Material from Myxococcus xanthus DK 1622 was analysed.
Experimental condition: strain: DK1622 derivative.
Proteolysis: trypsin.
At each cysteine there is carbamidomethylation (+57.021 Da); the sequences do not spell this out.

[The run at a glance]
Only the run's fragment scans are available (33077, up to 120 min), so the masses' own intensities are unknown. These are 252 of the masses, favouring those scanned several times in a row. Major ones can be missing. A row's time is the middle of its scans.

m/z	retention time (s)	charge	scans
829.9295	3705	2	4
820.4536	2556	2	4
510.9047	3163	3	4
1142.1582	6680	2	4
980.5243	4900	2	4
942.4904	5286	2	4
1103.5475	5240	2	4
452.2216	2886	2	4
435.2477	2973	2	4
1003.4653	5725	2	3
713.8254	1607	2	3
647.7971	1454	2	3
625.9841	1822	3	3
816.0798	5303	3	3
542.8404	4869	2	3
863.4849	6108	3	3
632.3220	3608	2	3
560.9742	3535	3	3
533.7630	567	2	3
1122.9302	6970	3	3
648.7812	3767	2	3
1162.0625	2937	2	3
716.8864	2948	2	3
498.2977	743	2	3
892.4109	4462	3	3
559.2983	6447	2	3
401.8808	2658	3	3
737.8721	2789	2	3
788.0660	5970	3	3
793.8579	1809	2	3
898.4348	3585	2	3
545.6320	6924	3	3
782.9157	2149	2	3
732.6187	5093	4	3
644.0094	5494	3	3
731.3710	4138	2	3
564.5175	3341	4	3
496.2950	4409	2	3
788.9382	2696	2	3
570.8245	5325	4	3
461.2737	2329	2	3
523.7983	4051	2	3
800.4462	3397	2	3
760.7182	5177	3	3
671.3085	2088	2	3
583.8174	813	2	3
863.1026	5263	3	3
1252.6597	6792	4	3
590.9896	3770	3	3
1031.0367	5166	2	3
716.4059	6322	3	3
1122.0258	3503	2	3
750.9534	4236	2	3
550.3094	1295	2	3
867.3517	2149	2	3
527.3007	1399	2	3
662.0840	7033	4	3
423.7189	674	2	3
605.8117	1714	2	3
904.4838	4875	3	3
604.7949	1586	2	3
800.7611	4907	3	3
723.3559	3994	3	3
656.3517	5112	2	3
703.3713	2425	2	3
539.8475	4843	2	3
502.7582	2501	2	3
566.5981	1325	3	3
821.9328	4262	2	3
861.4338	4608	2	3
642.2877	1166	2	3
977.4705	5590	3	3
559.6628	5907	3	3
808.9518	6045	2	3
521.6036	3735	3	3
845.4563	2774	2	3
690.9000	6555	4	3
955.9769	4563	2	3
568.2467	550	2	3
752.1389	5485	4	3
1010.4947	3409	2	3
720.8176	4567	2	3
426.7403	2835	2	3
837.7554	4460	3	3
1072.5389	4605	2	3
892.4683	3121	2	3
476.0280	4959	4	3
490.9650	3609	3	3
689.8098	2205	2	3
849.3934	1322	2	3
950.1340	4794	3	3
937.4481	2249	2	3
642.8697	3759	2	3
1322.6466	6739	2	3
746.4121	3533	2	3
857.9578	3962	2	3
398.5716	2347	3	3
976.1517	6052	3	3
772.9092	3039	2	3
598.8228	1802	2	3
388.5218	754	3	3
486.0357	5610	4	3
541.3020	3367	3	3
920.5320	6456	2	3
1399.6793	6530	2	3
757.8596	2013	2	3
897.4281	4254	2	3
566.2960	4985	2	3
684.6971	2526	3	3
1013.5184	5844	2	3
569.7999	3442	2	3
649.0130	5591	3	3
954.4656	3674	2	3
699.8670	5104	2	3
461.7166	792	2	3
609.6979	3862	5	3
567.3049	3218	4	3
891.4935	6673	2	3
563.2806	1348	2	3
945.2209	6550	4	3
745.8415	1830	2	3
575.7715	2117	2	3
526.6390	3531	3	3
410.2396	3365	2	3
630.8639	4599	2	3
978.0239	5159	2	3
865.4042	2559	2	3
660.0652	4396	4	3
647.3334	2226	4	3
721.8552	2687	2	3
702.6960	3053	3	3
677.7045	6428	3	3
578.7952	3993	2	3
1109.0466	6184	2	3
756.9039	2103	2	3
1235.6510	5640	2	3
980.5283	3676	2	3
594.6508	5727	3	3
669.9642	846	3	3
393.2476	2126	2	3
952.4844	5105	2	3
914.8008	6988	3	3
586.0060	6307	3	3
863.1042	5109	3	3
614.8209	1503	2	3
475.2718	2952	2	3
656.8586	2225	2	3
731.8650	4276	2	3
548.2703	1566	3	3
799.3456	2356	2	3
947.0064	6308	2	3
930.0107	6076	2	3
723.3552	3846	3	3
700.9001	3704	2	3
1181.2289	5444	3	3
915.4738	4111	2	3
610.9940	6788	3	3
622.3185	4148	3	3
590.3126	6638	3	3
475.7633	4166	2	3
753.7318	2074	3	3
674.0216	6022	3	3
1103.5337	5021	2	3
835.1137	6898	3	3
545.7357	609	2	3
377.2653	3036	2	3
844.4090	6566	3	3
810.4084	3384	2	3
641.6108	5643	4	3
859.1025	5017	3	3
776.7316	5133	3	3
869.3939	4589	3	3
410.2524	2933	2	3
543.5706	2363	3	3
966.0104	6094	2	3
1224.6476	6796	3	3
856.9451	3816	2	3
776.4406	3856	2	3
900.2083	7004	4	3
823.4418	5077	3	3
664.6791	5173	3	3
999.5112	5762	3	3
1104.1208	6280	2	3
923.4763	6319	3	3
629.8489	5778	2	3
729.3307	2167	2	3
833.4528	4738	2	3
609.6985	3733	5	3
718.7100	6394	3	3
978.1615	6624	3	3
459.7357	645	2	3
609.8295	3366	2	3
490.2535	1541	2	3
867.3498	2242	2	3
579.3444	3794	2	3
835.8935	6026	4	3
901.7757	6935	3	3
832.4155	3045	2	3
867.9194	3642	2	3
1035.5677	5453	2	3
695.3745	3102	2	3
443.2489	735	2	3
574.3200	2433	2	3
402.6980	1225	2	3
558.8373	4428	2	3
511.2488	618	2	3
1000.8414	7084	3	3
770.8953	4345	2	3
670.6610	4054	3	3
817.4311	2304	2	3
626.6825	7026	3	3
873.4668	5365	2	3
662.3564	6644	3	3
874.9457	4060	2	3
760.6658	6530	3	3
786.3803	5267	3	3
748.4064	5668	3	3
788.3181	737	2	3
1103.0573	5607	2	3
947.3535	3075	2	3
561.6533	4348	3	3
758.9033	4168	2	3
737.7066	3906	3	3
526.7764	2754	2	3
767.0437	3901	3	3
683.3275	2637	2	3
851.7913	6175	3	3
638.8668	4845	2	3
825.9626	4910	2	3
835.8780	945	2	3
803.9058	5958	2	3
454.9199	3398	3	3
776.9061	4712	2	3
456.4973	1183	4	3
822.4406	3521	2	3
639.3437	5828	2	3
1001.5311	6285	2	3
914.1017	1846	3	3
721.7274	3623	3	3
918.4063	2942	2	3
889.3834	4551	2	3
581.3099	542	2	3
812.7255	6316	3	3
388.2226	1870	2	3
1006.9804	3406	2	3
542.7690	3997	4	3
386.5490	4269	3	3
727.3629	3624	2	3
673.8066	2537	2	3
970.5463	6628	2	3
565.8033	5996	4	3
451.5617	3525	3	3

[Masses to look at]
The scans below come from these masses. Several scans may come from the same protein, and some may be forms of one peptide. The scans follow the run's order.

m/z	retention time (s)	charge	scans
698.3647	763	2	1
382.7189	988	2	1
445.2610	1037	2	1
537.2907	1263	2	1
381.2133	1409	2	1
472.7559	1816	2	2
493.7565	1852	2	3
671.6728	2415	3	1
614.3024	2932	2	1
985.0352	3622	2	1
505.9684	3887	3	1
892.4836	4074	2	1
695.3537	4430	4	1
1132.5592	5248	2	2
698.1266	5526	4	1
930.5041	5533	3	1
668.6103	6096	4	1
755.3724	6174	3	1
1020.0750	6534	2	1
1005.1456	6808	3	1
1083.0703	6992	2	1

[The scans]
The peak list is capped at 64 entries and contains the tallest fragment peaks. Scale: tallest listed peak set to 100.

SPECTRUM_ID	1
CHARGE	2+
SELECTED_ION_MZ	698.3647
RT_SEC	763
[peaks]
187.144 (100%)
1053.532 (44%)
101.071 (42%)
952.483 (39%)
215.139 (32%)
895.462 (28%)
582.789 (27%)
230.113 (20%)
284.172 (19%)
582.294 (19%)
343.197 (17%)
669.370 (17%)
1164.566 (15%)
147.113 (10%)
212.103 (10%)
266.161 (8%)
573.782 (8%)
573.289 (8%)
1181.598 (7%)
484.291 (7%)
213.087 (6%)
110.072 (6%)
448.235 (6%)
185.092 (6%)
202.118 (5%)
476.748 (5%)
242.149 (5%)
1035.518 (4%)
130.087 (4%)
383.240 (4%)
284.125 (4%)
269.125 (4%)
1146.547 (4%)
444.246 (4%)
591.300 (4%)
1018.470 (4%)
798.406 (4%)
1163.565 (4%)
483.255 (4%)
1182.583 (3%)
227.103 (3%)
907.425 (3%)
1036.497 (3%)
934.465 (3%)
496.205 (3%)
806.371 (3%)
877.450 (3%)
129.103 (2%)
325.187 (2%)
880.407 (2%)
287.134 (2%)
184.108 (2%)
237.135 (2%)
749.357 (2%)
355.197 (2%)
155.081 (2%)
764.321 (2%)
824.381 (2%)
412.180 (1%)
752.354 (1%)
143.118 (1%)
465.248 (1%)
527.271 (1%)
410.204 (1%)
Interpreted peaks: 187.144: a2, 1053.532: y10, 101.071: immonium Q, 952.483: y9, 215.139: b2, 895.462: y8, 582.789: y11-NH3++, 230.113: QT internal, 284.172: y2, 582.294: y11-H2O++, 343.197: b3, 669.370: y6, 1164.566: y11-NH3, 147.113: y1, 212.103: QT-H2O internal, 266.161: y2-H2O, 1181.598: y11, 484.291: y4, 110.072: immonium H, 448.235: y8++, 202.118: QT-CO internal, 476.748: y9++, 242.149: IQ internal, 1035.518: y10-H2O, 130.087: y1-NH3, 383.240: y3, 284.125: GPE internal, 269.125: QTG-H2O internal, 444.246: b4, 591.300: y11++, 798.406: y7, 483.255: b5-H2O, 227.103: PE internal, 877.450: y8-H2O, 129.103: y1-H2O, 325.187: b3-H2O, 287.134: QTG internal, 237.135: VH internal, 155.081: GP internal, 412.180: PEGQ internal, 527.271: y10++
Top hit: TIQTGPEGQTVHK
ID confidence: near certain

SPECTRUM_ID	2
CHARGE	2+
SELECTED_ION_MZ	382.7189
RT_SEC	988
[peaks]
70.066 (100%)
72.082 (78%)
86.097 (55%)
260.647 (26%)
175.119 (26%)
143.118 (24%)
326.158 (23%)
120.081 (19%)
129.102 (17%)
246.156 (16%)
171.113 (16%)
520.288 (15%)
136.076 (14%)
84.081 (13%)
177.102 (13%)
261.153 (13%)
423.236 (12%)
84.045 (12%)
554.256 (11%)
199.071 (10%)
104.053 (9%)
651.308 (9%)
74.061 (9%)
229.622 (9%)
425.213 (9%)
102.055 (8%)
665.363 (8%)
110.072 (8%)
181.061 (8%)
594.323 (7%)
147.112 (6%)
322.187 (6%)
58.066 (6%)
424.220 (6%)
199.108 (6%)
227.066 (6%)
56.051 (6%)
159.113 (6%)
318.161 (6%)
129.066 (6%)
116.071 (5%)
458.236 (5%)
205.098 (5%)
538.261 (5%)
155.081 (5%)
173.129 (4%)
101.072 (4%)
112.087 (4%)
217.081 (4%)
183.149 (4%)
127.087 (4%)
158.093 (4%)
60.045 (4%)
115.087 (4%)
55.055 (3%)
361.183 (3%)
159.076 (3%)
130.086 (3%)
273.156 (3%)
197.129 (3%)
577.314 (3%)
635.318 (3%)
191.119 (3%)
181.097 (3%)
Interpreted peaks: 72.082: immonium V, 86.097: immonium L/I, 143.118: a2, 129.102: y1-H2O, 171.113: b2, 136.076: immonium Y, 84.081: immonium K-NH3, 261.153: y2, 665.363: y6, 594.323: y5, 147.112: y1, 424.220: y3, 130.086: y1-NH3
Top hit: VAGLYNK
ID confidence: near certain

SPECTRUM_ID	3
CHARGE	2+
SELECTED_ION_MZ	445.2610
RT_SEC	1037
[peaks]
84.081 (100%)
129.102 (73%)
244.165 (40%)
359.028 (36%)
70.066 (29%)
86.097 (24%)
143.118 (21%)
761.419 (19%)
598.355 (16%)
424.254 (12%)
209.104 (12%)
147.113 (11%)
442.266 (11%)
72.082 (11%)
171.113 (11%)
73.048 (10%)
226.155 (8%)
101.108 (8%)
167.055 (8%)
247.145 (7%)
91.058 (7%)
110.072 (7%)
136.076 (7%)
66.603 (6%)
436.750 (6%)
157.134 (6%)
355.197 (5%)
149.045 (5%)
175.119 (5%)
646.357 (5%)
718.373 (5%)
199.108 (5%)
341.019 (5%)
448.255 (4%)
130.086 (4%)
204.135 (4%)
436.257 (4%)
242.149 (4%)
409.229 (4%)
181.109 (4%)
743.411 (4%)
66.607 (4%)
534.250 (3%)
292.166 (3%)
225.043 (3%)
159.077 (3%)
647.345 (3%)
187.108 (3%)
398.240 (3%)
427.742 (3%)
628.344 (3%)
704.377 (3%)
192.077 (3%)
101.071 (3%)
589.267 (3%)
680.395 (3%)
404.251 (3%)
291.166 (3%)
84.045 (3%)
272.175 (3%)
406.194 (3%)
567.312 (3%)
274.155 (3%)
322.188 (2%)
Interpreted peaks: 84.081: immonium K-NH3, 129.102: y1-H2O, 244.165: y2, 70.066: immonium P, 761.419: y7, 598.355: y6, 424.254: y4-H2O, 147.113: y1, 442.266: y4, 72.082: immonium V, 226.155: y2-H2O, 101.108: a1, 136.076: immonium Y, 436.750: p-NH3++, 355.197: GVPT internal, 646.357: b6, 448.255: b4, 130.086: y1-NH3, 436.257: p-H2O++, 743.411: b7, 292.166: b2, 628.344: b6-H2O, 291.166: y6-NH3++, 274.155: b2-H2O
Top hit: KYGVPTPK
ID confidence: near certain

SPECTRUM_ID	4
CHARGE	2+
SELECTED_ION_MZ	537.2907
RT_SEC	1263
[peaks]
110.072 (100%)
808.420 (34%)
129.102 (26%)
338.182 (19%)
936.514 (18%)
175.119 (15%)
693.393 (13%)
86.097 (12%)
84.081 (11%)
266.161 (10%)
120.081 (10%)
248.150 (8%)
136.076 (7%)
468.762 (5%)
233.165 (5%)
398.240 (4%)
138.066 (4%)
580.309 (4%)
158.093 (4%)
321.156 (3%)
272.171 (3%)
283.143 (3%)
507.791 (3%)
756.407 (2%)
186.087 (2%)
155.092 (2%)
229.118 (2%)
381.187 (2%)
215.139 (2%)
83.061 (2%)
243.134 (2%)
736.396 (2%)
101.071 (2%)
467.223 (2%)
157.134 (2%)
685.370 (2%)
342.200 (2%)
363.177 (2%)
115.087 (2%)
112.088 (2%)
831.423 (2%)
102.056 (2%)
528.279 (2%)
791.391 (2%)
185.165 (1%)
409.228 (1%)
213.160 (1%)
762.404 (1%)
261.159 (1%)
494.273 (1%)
Interpreted peaks: 110.072: immonium H, 808.420: y6, 338.182: y2, 936.514: y7, 175.119: y1, 693.393: y5, 86.097: immonium L/I, 84.081: immonium K-NH3, 266.161: b2, 248.150: b2-H2O, 136.076: immonium Y, 468.762: y7++, 580.309: y4, 158.093: y1-NH3, 321.156: y2-NH3, 229.118: DL internal, 381.187: b3, 215.139: LE-CO internal, 243.134: LE internal, 736.396: b6, 467.223: y3, 342.200: DLL internal, 363.177: b3-H2O, 112.088: immonium R-NH3, 102.056: immonium E, 791.391: y6-NH3, 494.273: b4
Top hit: HKDLLEYR
ID confidence: near certain

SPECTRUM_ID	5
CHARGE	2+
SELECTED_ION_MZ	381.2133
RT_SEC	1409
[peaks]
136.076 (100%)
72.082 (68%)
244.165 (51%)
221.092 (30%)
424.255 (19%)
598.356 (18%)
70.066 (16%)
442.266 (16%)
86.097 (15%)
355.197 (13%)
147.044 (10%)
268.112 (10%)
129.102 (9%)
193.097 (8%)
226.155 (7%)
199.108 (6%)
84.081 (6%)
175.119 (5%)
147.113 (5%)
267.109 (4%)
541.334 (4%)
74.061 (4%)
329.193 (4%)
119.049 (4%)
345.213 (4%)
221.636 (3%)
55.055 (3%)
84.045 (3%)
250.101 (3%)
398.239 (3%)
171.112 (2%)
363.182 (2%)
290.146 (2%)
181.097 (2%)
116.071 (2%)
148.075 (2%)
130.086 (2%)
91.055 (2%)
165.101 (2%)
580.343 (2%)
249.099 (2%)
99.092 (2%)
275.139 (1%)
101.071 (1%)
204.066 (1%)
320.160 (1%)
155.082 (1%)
Compared with scan 3, the neutral mass is about 128.10 Da lighter. Recurring here: that scan's y1, y2, y4 and y6. Moved by the same mass: scan 3's b4 to 320.160 (b3 here).
Interpreted peaks: 136.076: immonium Y, 72.082: immonium V, 244.165: y2, 221.092: b2, 424.255: y4-H2O, 598.356: y6, 70.066: immonium P, 442.266: y4, 355.197: GVPT internal, 129.102: y1-H2O, 193.097: a2, 226.155: y2-H2O, 199.108: PT internal, 84.081: immonium K-NH3, 147.113: y1, 541.334: y5, 74.061: immonium T, 345.213: y3, 221.636: y4++, 171.112: PT-CO internal, 181.097: PT-H2O internal, 130.086: y1-NH3, 580.343: y6-H2O, 320.160: b3
Top hit: YGVPTPK
ID confidence: near certain

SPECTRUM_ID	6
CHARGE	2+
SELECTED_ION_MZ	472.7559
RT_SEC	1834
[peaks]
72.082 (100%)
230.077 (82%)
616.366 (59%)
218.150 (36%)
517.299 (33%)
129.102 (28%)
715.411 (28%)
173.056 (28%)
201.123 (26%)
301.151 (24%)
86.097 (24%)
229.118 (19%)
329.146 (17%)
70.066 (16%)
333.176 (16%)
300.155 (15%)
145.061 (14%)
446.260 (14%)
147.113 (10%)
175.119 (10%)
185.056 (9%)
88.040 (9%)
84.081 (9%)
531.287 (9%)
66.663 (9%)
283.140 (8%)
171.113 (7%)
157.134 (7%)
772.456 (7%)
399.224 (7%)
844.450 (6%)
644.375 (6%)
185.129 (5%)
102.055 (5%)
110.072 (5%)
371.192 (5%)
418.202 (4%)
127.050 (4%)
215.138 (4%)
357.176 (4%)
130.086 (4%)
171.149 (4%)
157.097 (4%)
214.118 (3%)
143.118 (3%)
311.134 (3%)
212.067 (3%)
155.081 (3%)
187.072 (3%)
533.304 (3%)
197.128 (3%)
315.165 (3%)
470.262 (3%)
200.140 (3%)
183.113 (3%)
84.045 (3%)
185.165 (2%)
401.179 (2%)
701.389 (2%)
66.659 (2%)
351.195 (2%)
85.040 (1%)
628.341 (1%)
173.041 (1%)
Interpreted peaks: 72.082: immonium V, 230.077: b3, 616.366: y6, 218.150: y2, 517.299: y5, 129.102: y1-H2O, 173.056: b2, 201.123: y2-NH3, 301.151: a4, 86.097: immonium L/I, 229.118: LD internal, 329.146: b4, 333.176: y3, 300.155: ALD internal, 145.061: a2, 446.260: y4, 147.113: y1, 88.040: a1, 84.081: immonium K-NH3, 171.113: VA internal, 157.134: AL-CO internal, 772.456: y8, 399.224: VALD internal, 185.129: AL internal, 371.192: ALDA internal, 130.086: y1-NH3, 157.097: GV internal, 214.118: GGV internal, 143.118: VA-CO internal, 311.134: b4-H2O, 212.067: b3-H2O, 187.072: DA internal, 315.165: y3-H2O, 200.140: y2-H2O
Top hit: DGGVVALDAK
ID confidence: near certain

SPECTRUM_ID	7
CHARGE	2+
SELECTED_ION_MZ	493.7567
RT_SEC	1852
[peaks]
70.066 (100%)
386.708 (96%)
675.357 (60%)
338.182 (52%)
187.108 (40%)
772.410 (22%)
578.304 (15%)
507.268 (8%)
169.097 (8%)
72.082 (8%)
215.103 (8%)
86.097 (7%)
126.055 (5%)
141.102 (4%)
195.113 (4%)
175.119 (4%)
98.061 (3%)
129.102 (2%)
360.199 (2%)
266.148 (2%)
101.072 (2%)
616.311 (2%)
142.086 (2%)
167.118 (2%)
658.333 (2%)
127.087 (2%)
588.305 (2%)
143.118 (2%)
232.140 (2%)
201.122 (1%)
Interpreted peaks: 70.066: immonium P, 386.708: y7++, 675.357: y6, 338.182: y6++, 187.108: a2, 772.410: y7, 578.304: y5, 507.268: y4, 169.097: PA internal, 72.082: immonium V, 215.103: b2, 141.102: PA-CO internal, 195.113: PP internal, 175.119: y1, 360.199: y3, 266.148: PPA internal, 101.072: immonium Q, 167.118: PP-CO internal, 658.333: y6-NH3, 232.140: y2
Top hit: DVPPAFQGR
ID confidence: near certain

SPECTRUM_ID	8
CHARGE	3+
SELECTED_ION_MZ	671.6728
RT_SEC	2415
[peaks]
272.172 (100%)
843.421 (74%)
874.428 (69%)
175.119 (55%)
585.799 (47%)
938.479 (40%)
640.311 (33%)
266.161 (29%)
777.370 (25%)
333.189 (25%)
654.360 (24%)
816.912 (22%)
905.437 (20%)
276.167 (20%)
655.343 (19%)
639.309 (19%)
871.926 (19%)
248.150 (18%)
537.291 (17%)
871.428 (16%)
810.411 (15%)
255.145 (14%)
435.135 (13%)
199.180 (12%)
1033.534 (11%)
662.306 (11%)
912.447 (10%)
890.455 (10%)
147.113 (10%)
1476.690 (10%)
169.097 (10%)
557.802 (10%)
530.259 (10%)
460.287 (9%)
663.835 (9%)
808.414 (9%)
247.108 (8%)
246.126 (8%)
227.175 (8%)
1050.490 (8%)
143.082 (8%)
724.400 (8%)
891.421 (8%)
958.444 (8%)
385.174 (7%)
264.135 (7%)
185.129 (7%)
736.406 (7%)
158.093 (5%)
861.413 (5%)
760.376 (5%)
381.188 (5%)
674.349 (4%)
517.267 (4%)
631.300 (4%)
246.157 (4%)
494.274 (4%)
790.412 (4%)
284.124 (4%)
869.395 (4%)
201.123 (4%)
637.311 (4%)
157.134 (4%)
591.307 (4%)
Against scan 4, the neutral mass is about 939.43 Da heavier. The peaks in common include that scan's b2, b3, b4, b6 and y1. Moved by the same mass, divided by the ion's charge: that scan's y7++ to 938.479 (y15++ here).
Interpreted peaks: 272.172: y2, 843.421: y7, 874.428: y14++, 175.119: y1, 585.799: b9++, 938.479: y15++, 266.161: b2, 816.912: y13++, 639.309: y10++, 871.926: b14++ isotope, 248.150: b2-H2O, 871.428: b14++, 255.145: y2-NH3, 199.180: LL-CO internal, 530.259: y4, 808.414: y13-NH3++, 227.175: LL internal, 958.444: y8, 185.129: LA internal, 736.406: b6, 158.093: y1-NH3, 760.376: y12++, 381.188: b3, 494.274: b4, 157.134: LA-CO internal
Top hit: HKDLLEYRDLAEEEPR
ID confidence: near certain

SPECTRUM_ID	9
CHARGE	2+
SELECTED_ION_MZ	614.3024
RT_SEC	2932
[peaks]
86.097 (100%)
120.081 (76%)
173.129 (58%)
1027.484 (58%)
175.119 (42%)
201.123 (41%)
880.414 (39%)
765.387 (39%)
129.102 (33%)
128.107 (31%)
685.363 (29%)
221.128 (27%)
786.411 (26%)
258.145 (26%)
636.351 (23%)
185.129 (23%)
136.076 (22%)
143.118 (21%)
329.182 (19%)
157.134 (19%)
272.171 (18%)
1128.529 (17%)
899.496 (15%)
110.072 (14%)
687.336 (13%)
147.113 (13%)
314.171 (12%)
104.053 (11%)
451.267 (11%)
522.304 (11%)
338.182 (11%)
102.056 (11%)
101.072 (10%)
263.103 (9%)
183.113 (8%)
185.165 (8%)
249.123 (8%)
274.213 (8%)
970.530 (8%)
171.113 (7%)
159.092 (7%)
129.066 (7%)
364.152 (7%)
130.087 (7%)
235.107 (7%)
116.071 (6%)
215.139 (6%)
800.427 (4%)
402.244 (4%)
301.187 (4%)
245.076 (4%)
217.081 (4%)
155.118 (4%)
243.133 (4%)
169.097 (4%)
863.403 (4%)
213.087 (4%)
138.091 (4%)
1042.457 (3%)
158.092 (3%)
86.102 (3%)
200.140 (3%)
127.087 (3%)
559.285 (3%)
Interpreted peaks: 86.097: immonium L/I, 120.081: immonium F, 173.129: a2, 1027.484: y8, 175.119: y1, 201.123: b2, 880.414: y7, 765.387: y6, 221.128: TF-CO internal, 636.351: y5, 185.129: AL internal, 136.076: immonium Y, 157.134: AL-CO internal, 1128.529: y9, 451.267: y3, 522.304: y4, 338.182: y2, 102.056: immonium E, 263.103: FD internal, 183.113: b2-H2O, 249.123: TF internal, 364.152: TFD internal, 235.107: FD-CO internal, 245.076: DE internal, 217.081: DE-CO internal, 158.092: y1-NH3
Top hit: VTFDENALYR
ID confidence: near certain

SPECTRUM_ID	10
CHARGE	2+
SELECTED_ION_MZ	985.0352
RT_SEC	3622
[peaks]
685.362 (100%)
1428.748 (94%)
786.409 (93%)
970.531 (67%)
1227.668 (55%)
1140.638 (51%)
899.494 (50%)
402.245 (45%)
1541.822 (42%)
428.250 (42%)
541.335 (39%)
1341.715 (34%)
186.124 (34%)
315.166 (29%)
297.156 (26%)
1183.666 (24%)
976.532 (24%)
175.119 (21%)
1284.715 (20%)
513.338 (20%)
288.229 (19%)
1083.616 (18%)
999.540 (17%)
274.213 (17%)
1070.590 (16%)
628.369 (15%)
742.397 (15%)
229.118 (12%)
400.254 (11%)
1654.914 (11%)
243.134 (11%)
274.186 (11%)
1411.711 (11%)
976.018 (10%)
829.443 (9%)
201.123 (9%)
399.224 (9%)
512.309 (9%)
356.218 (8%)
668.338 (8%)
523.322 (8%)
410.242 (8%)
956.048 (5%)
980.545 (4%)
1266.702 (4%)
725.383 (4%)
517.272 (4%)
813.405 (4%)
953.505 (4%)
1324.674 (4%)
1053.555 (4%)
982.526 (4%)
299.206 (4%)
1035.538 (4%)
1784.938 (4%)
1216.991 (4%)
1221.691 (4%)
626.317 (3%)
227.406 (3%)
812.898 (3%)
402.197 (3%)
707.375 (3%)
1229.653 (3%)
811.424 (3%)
Interpreted peaks: 685.362: y6, 1428.748: y14, 786.409: y7, 970.531: y9, 1227.668: y12, 1140.638: y11, 899.494: y8, 402.245: y3, 1541.822: y15, 428.250: b4, 541.335: b5, 1341.715: y13, 186.124: b2, 315.166: b3, 297.156: b3-H2O, 1183.666: b12, 976.532: p-NH3++, 175.119: y1, 1284.715: b13, 513.338: a5, 1083.616: y10, 999.540: b10, 1070.590: b11, 628.369: b6, 400.254: a4, 1654.914: y16, 243.134: EL internal, 1411.711: y14-NH3, 829.443: b8, 201.123: LS internal, 356.218: ELL internal, 668.338: y6-NH3, 523.322: b5-H2O, 410.242: b4-H2O, 1266.702: b13-H2O, 725.383: b7-NH3, 517.272: y4, 953.505: y9-NH3, 1324.674: y13-NH3, 1053.555: b11-NH3, 982.526: b10-NH3, 402.197: LSNS internal, 811.424: b8-H2O
Top hit: GKELLSNSGLAITPADNLR
ID confidence: near certain

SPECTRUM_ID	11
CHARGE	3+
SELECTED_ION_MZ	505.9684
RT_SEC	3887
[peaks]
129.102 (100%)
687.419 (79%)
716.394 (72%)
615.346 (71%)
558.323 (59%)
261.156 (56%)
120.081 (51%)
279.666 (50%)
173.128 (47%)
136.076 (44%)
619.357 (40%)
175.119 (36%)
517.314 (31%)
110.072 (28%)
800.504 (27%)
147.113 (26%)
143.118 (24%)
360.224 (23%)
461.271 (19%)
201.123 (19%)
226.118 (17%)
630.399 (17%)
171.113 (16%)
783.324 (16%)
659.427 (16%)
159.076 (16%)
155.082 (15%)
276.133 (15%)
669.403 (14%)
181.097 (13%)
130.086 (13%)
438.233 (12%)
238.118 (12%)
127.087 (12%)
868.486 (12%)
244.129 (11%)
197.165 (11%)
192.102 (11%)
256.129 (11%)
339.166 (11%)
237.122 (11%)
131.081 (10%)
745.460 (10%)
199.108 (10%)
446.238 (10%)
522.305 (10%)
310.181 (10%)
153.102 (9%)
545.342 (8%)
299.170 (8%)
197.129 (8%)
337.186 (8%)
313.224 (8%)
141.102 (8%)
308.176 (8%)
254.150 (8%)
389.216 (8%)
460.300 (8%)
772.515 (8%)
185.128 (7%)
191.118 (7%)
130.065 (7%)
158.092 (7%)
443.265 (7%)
Interpreted peaks: 129.102: y1-H2O, 687.419: b7, 716.394: y7, 615.346: y6, 558.323: y5, 261.156: y2, 120.081: immonium F, 279.666: y5++, 173.128: TV-CO internal, 517.314: b5, 800.504: b8, 147.113: y1, 143.118: GL-CO internal, 360.224: y3, 461.271: y4, 201.123: TV internal, 630.399: b6, 171.113: GL internal, 659.427: a7, 159.076: TG internal, 155.082: GP internal, 276.133: AFG internal, 669.403: b7-H2O, 181.097: PT-H2O internal, 130.086: y1-NH3, 238.118: TGP-H2O internal, 127.087: GP-CO internal, 868.486: y9-H2O, 244.129: y2-NH3, 256.129: TGP internal, 131.081: y2++, 199.108: PT internal, 299.170: y6-H2O++, 313.224: b3, 308.176: y6++, 389.216: LAFG internal, 185.128: LA internal, 443.265: b4-NH3
Top hit: KLAFGLGLTGPTVNK
ID confidence: near certain

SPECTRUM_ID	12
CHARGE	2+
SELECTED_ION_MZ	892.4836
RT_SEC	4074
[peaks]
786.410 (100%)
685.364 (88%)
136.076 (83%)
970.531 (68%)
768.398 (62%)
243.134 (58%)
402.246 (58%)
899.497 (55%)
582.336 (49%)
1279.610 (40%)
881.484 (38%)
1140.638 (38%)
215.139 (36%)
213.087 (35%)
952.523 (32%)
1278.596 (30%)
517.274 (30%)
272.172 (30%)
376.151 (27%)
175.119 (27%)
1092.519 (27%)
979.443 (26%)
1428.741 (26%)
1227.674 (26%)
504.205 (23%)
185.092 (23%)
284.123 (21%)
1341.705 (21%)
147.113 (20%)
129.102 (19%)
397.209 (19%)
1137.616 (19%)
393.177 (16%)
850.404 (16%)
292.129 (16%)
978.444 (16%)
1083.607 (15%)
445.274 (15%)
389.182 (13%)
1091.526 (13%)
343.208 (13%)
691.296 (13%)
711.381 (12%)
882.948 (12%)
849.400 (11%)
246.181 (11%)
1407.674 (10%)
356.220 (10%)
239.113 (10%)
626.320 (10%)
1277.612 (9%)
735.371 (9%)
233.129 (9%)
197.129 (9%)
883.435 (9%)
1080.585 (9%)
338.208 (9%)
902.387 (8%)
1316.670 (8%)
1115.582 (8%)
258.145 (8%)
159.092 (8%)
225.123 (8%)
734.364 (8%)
Compared with scan 10, the neutral mass is about 185.10 Da lighter. Shared peaks include that scan's y7, y8, y9, y10, y11, y12, y13 and y14.
Interpreted peaks: 786.410: y7, 685.364: y6, 970.531: y9, 768.398: y7-H2O, 243.134: b2, 402.246: y3, 899.497: y8, 881.484: y8-H2O, 1140.638: y11, 215.139: a2, 952.523: y9-H2O, 517.274: y4, 175.119: y1, 1428.741: y14, 1227.674: y12, 284.123: PAD internal, 1341.705: y13, 1083.607: y10, 356.220: b3, 626.320: b6-H2O, 338.208: b3-H2O, 258.145: SGL internal, 225.123: b2-H2O
Top hit: ELLSNSGLAITPADNLR
ID confidence: near certain
Probably co-isolated: DPYQWLEDSSDAQVK, 2+, precursor 890.91. Ions: 147.113: y1, 213.087: b2, 246.181: y2, 376.151: b3, 445.274: y4, 504.205: b4, 734.364: y7, 849.400: y8, 978.444: y9, 1091.526: y10

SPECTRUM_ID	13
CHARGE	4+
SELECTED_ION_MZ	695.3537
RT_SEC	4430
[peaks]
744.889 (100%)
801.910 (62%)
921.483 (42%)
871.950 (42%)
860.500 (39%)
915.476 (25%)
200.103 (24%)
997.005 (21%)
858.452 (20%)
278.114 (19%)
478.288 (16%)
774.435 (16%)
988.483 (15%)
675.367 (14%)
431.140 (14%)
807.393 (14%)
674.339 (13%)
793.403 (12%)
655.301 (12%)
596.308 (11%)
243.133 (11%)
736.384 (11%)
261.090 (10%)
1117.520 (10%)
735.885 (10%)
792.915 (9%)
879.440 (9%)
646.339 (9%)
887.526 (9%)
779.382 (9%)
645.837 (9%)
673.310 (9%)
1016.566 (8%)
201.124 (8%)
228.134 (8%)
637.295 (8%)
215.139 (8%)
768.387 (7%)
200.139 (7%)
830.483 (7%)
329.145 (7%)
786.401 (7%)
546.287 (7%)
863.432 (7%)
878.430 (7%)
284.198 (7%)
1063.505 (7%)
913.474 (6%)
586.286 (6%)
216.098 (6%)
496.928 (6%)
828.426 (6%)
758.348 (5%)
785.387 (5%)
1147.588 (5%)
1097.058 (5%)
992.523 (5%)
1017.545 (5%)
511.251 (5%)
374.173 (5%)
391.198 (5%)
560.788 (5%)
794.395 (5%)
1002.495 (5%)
Interpreted peaks: 744.889: y12++, 801.910: y13++, 915.476: y15++, 200.103: b2, 997.005: y16++, 858.452: y14++, 278.114: YN internal, 478.288: y3, 988.483: y16-NH3++, 793.403: y13-NH3++, 655.301: b7-H2O, 596.308: y9++, 736.384: y12-NH3++, 735.885: y12-H2O++, 792.915: y13-H2O++, 646.339: y10++ isotope, 645.837: y10++, 673.310: b7, 201.124: LS internal, 228.134: NI internal, 768.387: b8-H2O, 200.139: NI-CO internal, 329.145: b3, 786.401: b8, 1063.505: b10, 586.286: b6, 496.928: y12+++, 1097.058: y18++, 391.198: IYN internal, 560.788: y8++
Top hit: AQESGLSIYNINPTVAYQVHDRFR
ID confidence: near certain

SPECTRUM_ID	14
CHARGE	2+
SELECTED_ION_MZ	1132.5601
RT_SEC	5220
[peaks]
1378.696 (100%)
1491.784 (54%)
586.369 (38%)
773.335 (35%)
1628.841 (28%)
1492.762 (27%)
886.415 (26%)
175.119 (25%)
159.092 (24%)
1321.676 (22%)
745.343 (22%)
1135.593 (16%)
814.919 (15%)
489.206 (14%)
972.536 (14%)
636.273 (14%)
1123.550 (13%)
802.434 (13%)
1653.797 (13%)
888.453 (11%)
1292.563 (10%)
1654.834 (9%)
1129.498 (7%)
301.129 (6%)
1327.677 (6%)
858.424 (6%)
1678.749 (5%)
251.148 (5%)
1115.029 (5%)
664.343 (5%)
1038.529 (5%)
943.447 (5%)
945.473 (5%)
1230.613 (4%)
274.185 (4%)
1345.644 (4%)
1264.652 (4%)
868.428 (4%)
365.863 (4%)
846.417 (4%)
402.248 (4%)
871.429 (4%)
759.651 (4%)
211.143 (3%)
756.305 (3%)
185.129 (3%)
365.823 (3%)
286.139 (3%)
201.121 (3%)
Interpreted peaks: 1378.696: y13, 1491.784: y14, 586.369: y5, 773.335: b6, 1628.841: y15, 886.415: b7, 175.119: y1, 159.092: immonium W, 1321.676: y12, 745.343: a6, 1135.593: y10, 814.919: y15++, 489.206: b4, 972.536: y9, 636.273: b5, 1123.550: p-H2O++, 802.434: y7, 888.453: y16++, 1292.563: b11, 1129.498: b10, 301.129: WN internal, 858.424: a7, 1678.749: b15, 251.148: HL internal, 1038.529: y18++, 943.447: b8, 945.473: y17++, 274.185: y2, 1264.652: y11, 402.248: y3, 756.305: b6-NH3, 185.129: AL internal
Top hit: STWNFHLGGEYGITDALQVR
ID confidence: near certain

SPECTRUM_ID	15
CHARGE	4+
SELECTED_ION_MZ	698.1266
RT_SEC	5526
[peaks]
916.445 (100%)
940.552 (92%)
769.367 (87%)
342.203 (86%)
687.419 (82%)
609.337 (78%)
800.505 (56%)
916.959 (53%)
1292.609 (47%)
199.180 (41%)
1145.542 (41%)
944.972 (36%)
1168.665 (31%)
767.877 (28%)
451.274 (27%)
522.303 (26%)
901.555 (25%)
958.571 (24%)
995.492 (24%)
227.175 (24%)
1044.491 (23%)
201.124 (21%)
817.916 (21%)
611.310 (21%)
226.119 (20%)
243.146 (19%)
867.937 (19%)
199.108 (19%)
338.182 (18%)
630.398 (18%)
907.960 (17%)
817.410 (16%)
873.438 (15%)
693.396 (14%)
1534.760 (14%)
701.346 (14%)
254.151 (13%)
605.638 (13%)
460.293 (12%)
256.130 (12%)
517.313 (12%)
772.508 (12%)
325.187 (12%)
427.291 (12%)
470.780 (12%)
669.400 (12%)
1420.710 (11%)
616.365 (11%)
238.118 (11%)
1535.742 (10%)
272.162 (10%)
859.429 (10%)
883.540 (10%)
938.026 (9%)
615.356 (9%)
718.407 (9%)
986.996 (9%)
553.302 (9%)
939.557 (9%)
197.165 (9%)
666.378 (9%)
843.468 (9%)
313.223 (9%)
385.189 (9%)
Relative to scan 11, this peptide measures about 1273.59 Da heavier. The peaks in common include scan 11's b3, b5, b6, b7 and b8. Moved by the same mass, divided by the ion's charge: that scan's y1 to 1420.710 (y11 here), y2 to 1534.760 (y12 here), y2++ to 767.877 (y12++ here), y6++ to 944.972 (y16++ here).
Interpreted peaks: 916.445: y7, 940.552: b10-H2O, 769.367: y6, 687.419: b7, 609.337: y5, 800.505: b8, 1292.609: y10, 1145.542: y9, 944.972: y16++, 767.877: y12++, 522.303: y4, 901.555: b9, 958.571: b10, 995.492: y17++, 1044.491: y8, 201.124: TV internal, 817.916: y13++ isotope, 611.310: y15+++, 243.146: NK internal, 867.937: y14++, 199.108: PT internal, 338.182: y2, 630.398: b6, 907.960: y15-NH3++, 817.410: y13++, 1534.760: y12, 254.151: GLT-H2O internal, 460.293: b4, 256.130: TGP internal, 517.313: b5, 772.508: a8, 470.780: b10-H2O++, 1420.710: y11, 238.118: TGP-H2O internal, 272.162: GLT internal, 859.429: y14-NH3++, 883.540: b9-H2O, 986.996: y17-NH3++, 313.223: b3, 385.189: y6++
Top hit: KLAFGLGLTGPTVNKFTQFCSALYR
ID confidence: near certain

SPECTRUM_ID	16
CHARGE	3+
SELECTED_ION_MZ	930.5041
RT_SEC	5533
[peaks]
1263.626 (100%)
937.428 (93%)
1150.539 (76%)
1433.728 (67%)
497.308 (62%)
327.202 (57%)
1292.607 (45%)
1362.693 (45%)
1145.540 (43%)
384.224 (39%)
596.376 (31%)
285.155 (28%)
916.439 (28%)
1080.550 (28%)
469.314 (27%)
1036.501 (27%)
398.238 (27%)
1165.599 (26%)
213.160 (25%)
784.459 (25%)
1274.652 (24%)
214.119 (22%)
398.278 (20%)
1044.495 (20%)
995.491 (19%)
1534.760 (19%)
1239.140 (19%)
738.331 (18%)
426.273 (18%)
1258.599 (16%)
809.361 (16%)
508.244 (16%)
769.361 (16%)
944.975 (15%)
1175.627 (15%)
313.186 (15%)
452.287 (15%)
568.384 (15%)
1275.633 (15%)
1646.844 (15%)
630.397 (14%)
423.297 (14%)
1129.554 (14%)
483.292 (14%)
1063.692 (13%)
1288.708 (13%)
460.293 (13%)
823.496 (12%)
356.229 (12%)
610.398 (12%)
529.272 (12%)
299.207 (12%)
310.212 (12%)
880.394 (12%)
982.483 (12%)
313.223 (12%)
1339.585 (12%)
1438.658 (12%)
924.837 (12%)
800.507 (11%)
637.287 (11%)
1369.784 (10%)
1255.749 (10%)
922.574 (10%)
The same neutral mass as scan 15, in a different charge state and at about the same time. Shared peaks include that scan's y6, y7, y8, y9, y10, y12, y16++ and y17++.
Interpreted peaks: 1292.607: y10, 1145.540: y9, 916.439: y7, 1080.550: y19++, 1165.599: y21++, 1274.652: y23++, 1044.495: y8, 995.491: y17++, 1534.760: y12, 1239.140: y22++, 769.361: y6, 944.975: y16++, 630.397: b6, 460.293: b4, 313.223: b3, 924.837: p-NH3+++, 800.507: b8, 1369.784: b14, 1255.749: b13
Top hit: KLAFGLGLTGPTVNKFTQFCSALYR
ID confidence: very likely
Probably co-isolated: LVGGVAVINVGAATETEMK, 2+, precursor 930.00. Ions: 213.160: b2, 327.202: b4, 426.273: b5, 497.308: b6, 508.244: y4, 596.376: b7, 637.287: y5, 738.331: y6, 922.574: b10, 937.428: y9, 1036.501: y10, 1150.539: y11, 1263.626: y12, 1362.693: y13, 1433.728: y14, 1646.844: y17

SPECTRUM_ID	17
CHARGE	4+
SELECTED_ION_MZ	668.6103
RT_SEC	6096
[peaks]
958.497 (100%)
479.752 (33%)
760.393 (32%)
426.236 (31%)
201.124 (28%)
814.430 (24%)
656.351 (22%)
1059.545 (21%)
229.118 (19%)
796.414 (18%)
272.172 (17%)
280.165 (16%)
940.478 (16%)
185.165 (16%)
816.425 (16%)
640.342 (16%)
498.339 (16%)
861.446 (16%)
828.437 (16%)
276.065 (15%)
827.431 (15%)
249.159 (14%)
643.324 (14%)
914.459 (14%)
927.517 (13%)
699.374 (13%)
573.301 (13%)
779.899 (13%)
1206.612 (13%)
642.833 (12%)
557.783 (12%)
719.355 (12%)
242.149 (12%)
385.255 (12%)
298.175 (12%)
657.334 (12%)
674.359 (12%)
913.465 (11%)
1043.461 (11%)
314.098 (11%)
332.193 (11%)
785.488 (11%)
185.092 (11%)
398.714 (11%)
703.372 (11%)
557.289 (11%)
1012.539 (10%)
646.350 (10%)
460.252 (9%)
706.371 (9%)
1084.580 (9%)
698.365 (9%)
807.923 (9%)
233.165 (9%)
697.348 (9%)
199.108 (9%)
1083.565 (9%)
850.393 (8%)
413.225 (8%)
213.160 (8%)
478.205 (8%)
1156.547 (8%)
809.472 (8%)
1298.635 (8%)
Interpreted peaks: 958.497: y10, 479.752: y10++, 760.393: y8, 426.236: PSLQ internal, 201.124: a2, 814.430: b9, 1059.545: y11, 229.118: b2, 796.414: b9-H2O, 280.165: y5++, 940.478: y10-H2O, 816.425: y16++, 640.342: y26++++, 861.446: y9, 927.517: b10, 573.301: PSLQF internal, 1206.612: y12, 242.149: LQ internal, 298.175: LPS internal, 332.193: y3, 185.092: PS internal, 703.372: y7, 557.289: b6, 646.350: y6, 460.252: y4, 199.108: TP internal
Top hit: LDVTAGVTGILPSLQFTPTGGSVQGQK
ID confidence: near certain

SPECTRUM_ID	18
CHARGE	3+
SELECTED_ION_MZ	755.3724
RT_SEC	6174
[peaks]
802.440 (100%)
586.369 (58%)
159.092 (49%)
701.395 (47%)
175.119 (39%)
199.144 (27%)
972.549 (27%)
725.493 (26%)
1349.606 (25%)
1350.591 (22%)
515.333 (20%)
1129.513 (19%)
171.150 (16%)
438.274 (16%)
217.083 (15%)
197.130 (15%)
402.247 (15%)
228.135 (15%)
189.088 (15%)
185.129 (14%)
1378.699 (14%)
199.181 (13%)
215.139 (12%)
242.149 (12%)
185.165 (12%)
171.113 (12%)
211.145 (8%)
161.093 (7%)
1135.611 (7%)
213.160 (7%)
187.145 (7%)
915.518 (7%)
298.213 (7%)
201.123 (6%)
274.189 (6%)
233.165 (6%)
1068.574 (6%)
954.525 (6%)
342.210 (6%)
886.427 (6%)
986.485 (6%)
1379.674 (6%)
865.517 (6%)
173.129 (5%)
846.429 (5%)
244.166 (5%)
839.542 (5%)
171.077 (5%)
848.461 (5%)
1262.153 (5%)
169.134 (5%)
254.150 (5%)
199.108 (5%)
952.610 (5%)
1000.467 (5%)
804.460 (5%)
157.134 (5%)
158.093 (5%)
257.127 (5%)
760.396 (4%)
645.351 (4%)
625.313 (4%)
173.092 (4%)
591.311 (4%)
The same neutral mass as scan 14, in a different charge state, but 16 min later. Shared peaks include scan 14's y1, y2, y3, y5, y7, y9, y10 and y13.
Interpreted peaks: 802.440: y7, 586.369: y5, 159.092: immonium W, 701.395: y6, 175.119: y1, 972.549: y9, 1349.606: b12, 515.333: y4, 1129.513: b10, 217.083: TD internal, 197.130: IT-H2O internal, 402.247: y3, 228.135: QV internal, 189.088: b2, 185.129: AL internal, 1378.699: y13, 215.139: IT internal, 242.149: LQ internal, 171.113: LG internal, 161.093: a2, 1135.611: y10, 187.145: IT-CO internal, 915.518: y8, 274.189: y2, 954.525: y9-H2O, 886.427: b7, 171.077: b2-H2O, 1000.467: b9, 157.134: AL-CO internal, 158.093: y1-NH3
Top hit: STWNFHLGGEYGITDALQVR
ID confidence: near certain

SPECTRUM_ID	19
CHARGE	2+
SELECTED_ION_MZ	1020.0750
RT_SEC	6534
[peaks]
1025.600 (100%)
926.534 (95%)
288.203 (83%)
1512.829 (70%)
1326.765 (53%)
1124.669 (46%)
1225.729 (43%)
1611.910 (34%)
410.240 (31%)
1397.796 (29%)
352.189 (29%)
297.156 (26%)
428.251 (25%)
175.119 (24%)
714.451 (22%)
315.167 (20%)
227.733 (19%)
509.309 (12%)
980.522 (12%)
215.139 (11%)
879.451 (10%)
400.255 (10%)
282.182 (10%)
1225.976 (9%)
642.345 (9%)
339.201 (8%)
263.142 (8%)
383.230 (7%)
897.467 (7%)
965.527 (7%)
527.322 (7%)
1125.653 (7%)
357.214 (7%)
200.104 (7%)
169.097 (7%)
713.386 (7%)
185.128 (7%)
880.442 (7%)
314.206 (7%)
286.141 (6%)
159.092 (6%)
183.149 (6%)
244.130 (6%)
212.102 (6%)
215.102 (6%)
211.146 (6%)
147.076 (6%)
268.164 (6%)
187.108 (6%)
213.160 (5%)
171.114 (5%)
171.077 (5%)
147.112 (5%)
Interpreted peaks: 1025.600: y9, 926.534: y8, 288.203: y2, 1512.829: y14, 1326.765: y12, 1124.669: y10, 1225.729: y11, 1611.910: y15, 410.240: b5-H2O, 1397.796: y13, 297.156: b4-H2O, 428.251: b5, 175.119: y1, 714.451: y6, 315.167: b4, 509.309: b6-H2O, 215.139: TL internal, 400.255: a5, 642.345: b7, 897.467: b10-H2O, 527.322: b6, 357.214: AATL internal, 713.386: b8, 314.206: TLV internal, 286.141: VDA internal, 244.130: AAT internal, 215.102: VD internal, 187.108: VD-CO internal, 213.160: LV internal
Top hit: AAATLVDATTVVPDLVVDLR
ID confidence: near certain

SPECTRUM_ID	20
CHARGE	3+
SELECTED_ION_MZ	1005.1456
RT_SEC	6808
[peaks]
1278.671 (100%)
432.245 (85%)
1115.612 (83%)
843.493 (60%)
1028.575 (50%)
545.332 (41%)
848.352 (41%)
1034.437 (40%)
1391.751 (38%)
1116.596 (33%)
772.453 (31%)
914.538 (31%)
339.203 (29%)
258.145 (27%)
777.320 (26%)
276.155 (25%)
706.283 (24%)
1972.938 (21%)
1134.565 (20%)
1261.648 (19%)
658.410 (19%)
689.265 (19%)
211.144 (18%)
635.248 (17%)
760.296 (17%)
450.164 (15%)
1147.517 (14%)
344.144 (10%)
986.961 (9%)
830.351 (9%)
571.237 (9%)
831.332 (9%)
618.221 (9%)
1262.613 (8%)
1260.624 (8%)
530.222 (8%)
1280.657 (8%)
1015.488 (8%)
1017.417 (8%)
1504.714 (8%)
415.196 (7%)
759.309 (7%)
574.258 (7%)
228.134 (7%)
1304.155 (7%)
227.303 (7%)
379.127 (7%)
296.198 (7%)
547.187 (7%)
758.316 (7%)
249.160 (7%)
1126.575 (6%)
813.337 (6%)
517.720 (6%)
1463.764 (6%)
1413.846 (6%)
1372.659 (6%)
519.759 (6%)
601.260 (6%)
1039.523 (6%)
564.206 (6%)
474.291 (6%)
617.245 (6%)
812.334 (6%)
Interpreted peaks: 1278.671: y12, 432.245: y4, 1115.612: y11, 843.493: y8, 1028.575: y10, 545.332: y5, 848.352: b10, 1034.437: b11, 1391.751: y13, 772.453: y7, 914.538: y9, 258.145: y2-H2O, 777.320: b9, 276.155: y2, 706.283: b8, 1261.648: y12-NH3, 658.410: y6, 689.265: b8-NH3, 635.248: b7, 760.296: b9-NH3, 450.164: b5, 1147.517: b12, 344.144: LDD internal, 830.351: b10-H2O, 831.332: b10-NH3, 618.221: b7-NH3, 530.222: WLDD internal, 1017.417: b11-NH3, 415.196: WLD internal, 759.309: b9-H2O, 228.134: NI internal, 379.127: b4, 547.187: b6-NH3, 564.206: b6
Top hit: SSGM(ox)ANAAAAWLDDSSAIYSNAANILGVEK
ID confidence: near certain
Probably co-isolated: KLALVAAGATSVLFAPLQPVVPAYHLMGSTPDTMGLPER, 4+, precursor 1005.54. Ions: 1015.488: y9, 1413.846: b15, 1504.714: y14, 1972.938: y18

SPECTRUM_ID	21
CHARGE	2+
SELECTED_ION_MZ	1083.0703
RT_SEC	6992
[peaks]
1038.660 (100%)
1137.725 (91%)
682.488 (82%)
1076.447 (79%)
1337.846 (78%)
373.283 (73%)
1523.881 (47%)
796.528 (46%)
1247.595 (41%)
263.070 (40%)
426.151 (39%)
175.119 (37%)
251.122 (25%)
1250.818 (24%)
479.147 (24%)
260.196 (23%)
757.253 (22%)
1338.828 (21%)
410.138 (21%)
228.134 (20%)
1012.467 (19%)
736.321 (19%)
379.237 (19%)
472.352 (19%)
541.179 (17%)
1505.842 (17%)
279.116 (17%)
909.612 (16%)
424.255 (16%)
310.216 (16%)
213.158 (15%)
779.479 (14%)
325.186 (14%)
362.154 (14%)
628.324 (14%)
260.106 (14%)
Interpreted peaks: 1038.660: y9, 1137.725: y10, 682.488: y6, 1337.846: y12, 373.283: y3, 1523.881: y14, 796.528: y7, 263.070: M(ox)D internal, 426.151: b3, 251.122: a2, 1250.818: y11, 479.147: M(ox)DTD internal, 260.196: y2, 757.253: b6, 410.138: FM(ox)D internal, 228.134: IN internal, 472.352: y4, 541.179: b4, 279.116: b2, 909.612: y8, 424.255: NPLV internal, 213.158: LV internal, 325.186: INP internal, 362.154: b3-CH4SO
Top hit: MFM(ox)DTDASLVEINPLVILK
ID confidence: very likely

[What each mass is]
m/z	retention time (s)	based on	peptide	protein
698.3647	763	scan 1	TIQTGPEGQTVHK	sucC
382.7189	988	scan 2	VAGLYNK	Uncharacterized protein (Q1DFC8)
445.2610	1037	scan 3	KYGVPTPK	sucC
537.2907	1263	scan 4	HKDLLEYR	sucC
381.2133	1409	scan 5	YGVPTPK	sucC
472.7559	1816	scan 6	DGGVVALDAK	sucC
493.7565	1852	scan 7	DVPPAFQGR	Outer membrane protein P1 (Q1CWS0)
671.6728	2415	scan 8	HKDLLEYRDLAEEEPR	sucC
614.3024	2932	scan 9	VTFDENALYR	sucC
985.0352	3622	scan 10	GKELLSNSGLAITPADNLR	sucC
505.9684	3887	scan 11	KLAFGLGLTGPTVNK	sucC
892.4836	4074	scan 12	ELLSNSGLAITPADNLR	sucC
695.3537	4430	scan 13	AQESGLSIYNINPTVAYQVHDRFR	Outer membrane protein P1 (Q1CWS0)
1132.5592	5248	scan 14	STWNFHLGGEYGITDALQVR	Outer membrane protein P1 (Q1CWS0)
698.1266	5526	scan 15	KLAFGLGLTGPTVNKFTQFCSALYR	sucC
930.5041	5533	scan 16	KLAFGLGLTGPTVNKFTQFCSALYR	sucC
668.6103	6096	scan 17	LDVTAGVTGILPSLQFTPTGGSVQGQK	Outer membrane protein P1 (Q1CWS0)
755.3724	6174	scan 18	STWNFHLGGEYGITDALQVR	Outer membrane protein P1 (Q1CWS0)
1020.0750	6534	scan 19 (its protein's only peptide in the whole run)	AAATLVDATTVVPDLVVDLR	ddpX (rests on one peptide)
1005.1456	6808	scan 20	SSGM(ox)ANAAAAWLDDSSAIYSNAANILGVEK	Outer membrane protein P1 (Q1CWS0)
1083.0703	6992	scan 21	MFM(ox)DTDASLVEINPLVILK	sucC

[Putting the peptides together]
- Scans 1, 3, 4, 5, 6, 8, 9, 10, 11, 12, 15, 16 and 21: 12 peptides of Succinate--CoA ligase [ADP-forming] subunit beta (sucC, Q1D6I9). These scans cover residues 14-21, 83-95, 162-241 and 357-375 of its 386 residues.
- Scans 7, 13, 14, 17, 18 and 20: 5 peptides of Outer membrane protein P1 (MXAN_7040, Q1CWS0). These scans cover residues 30-86, 131-154, 227-235 and 300-319 of its 397 residues.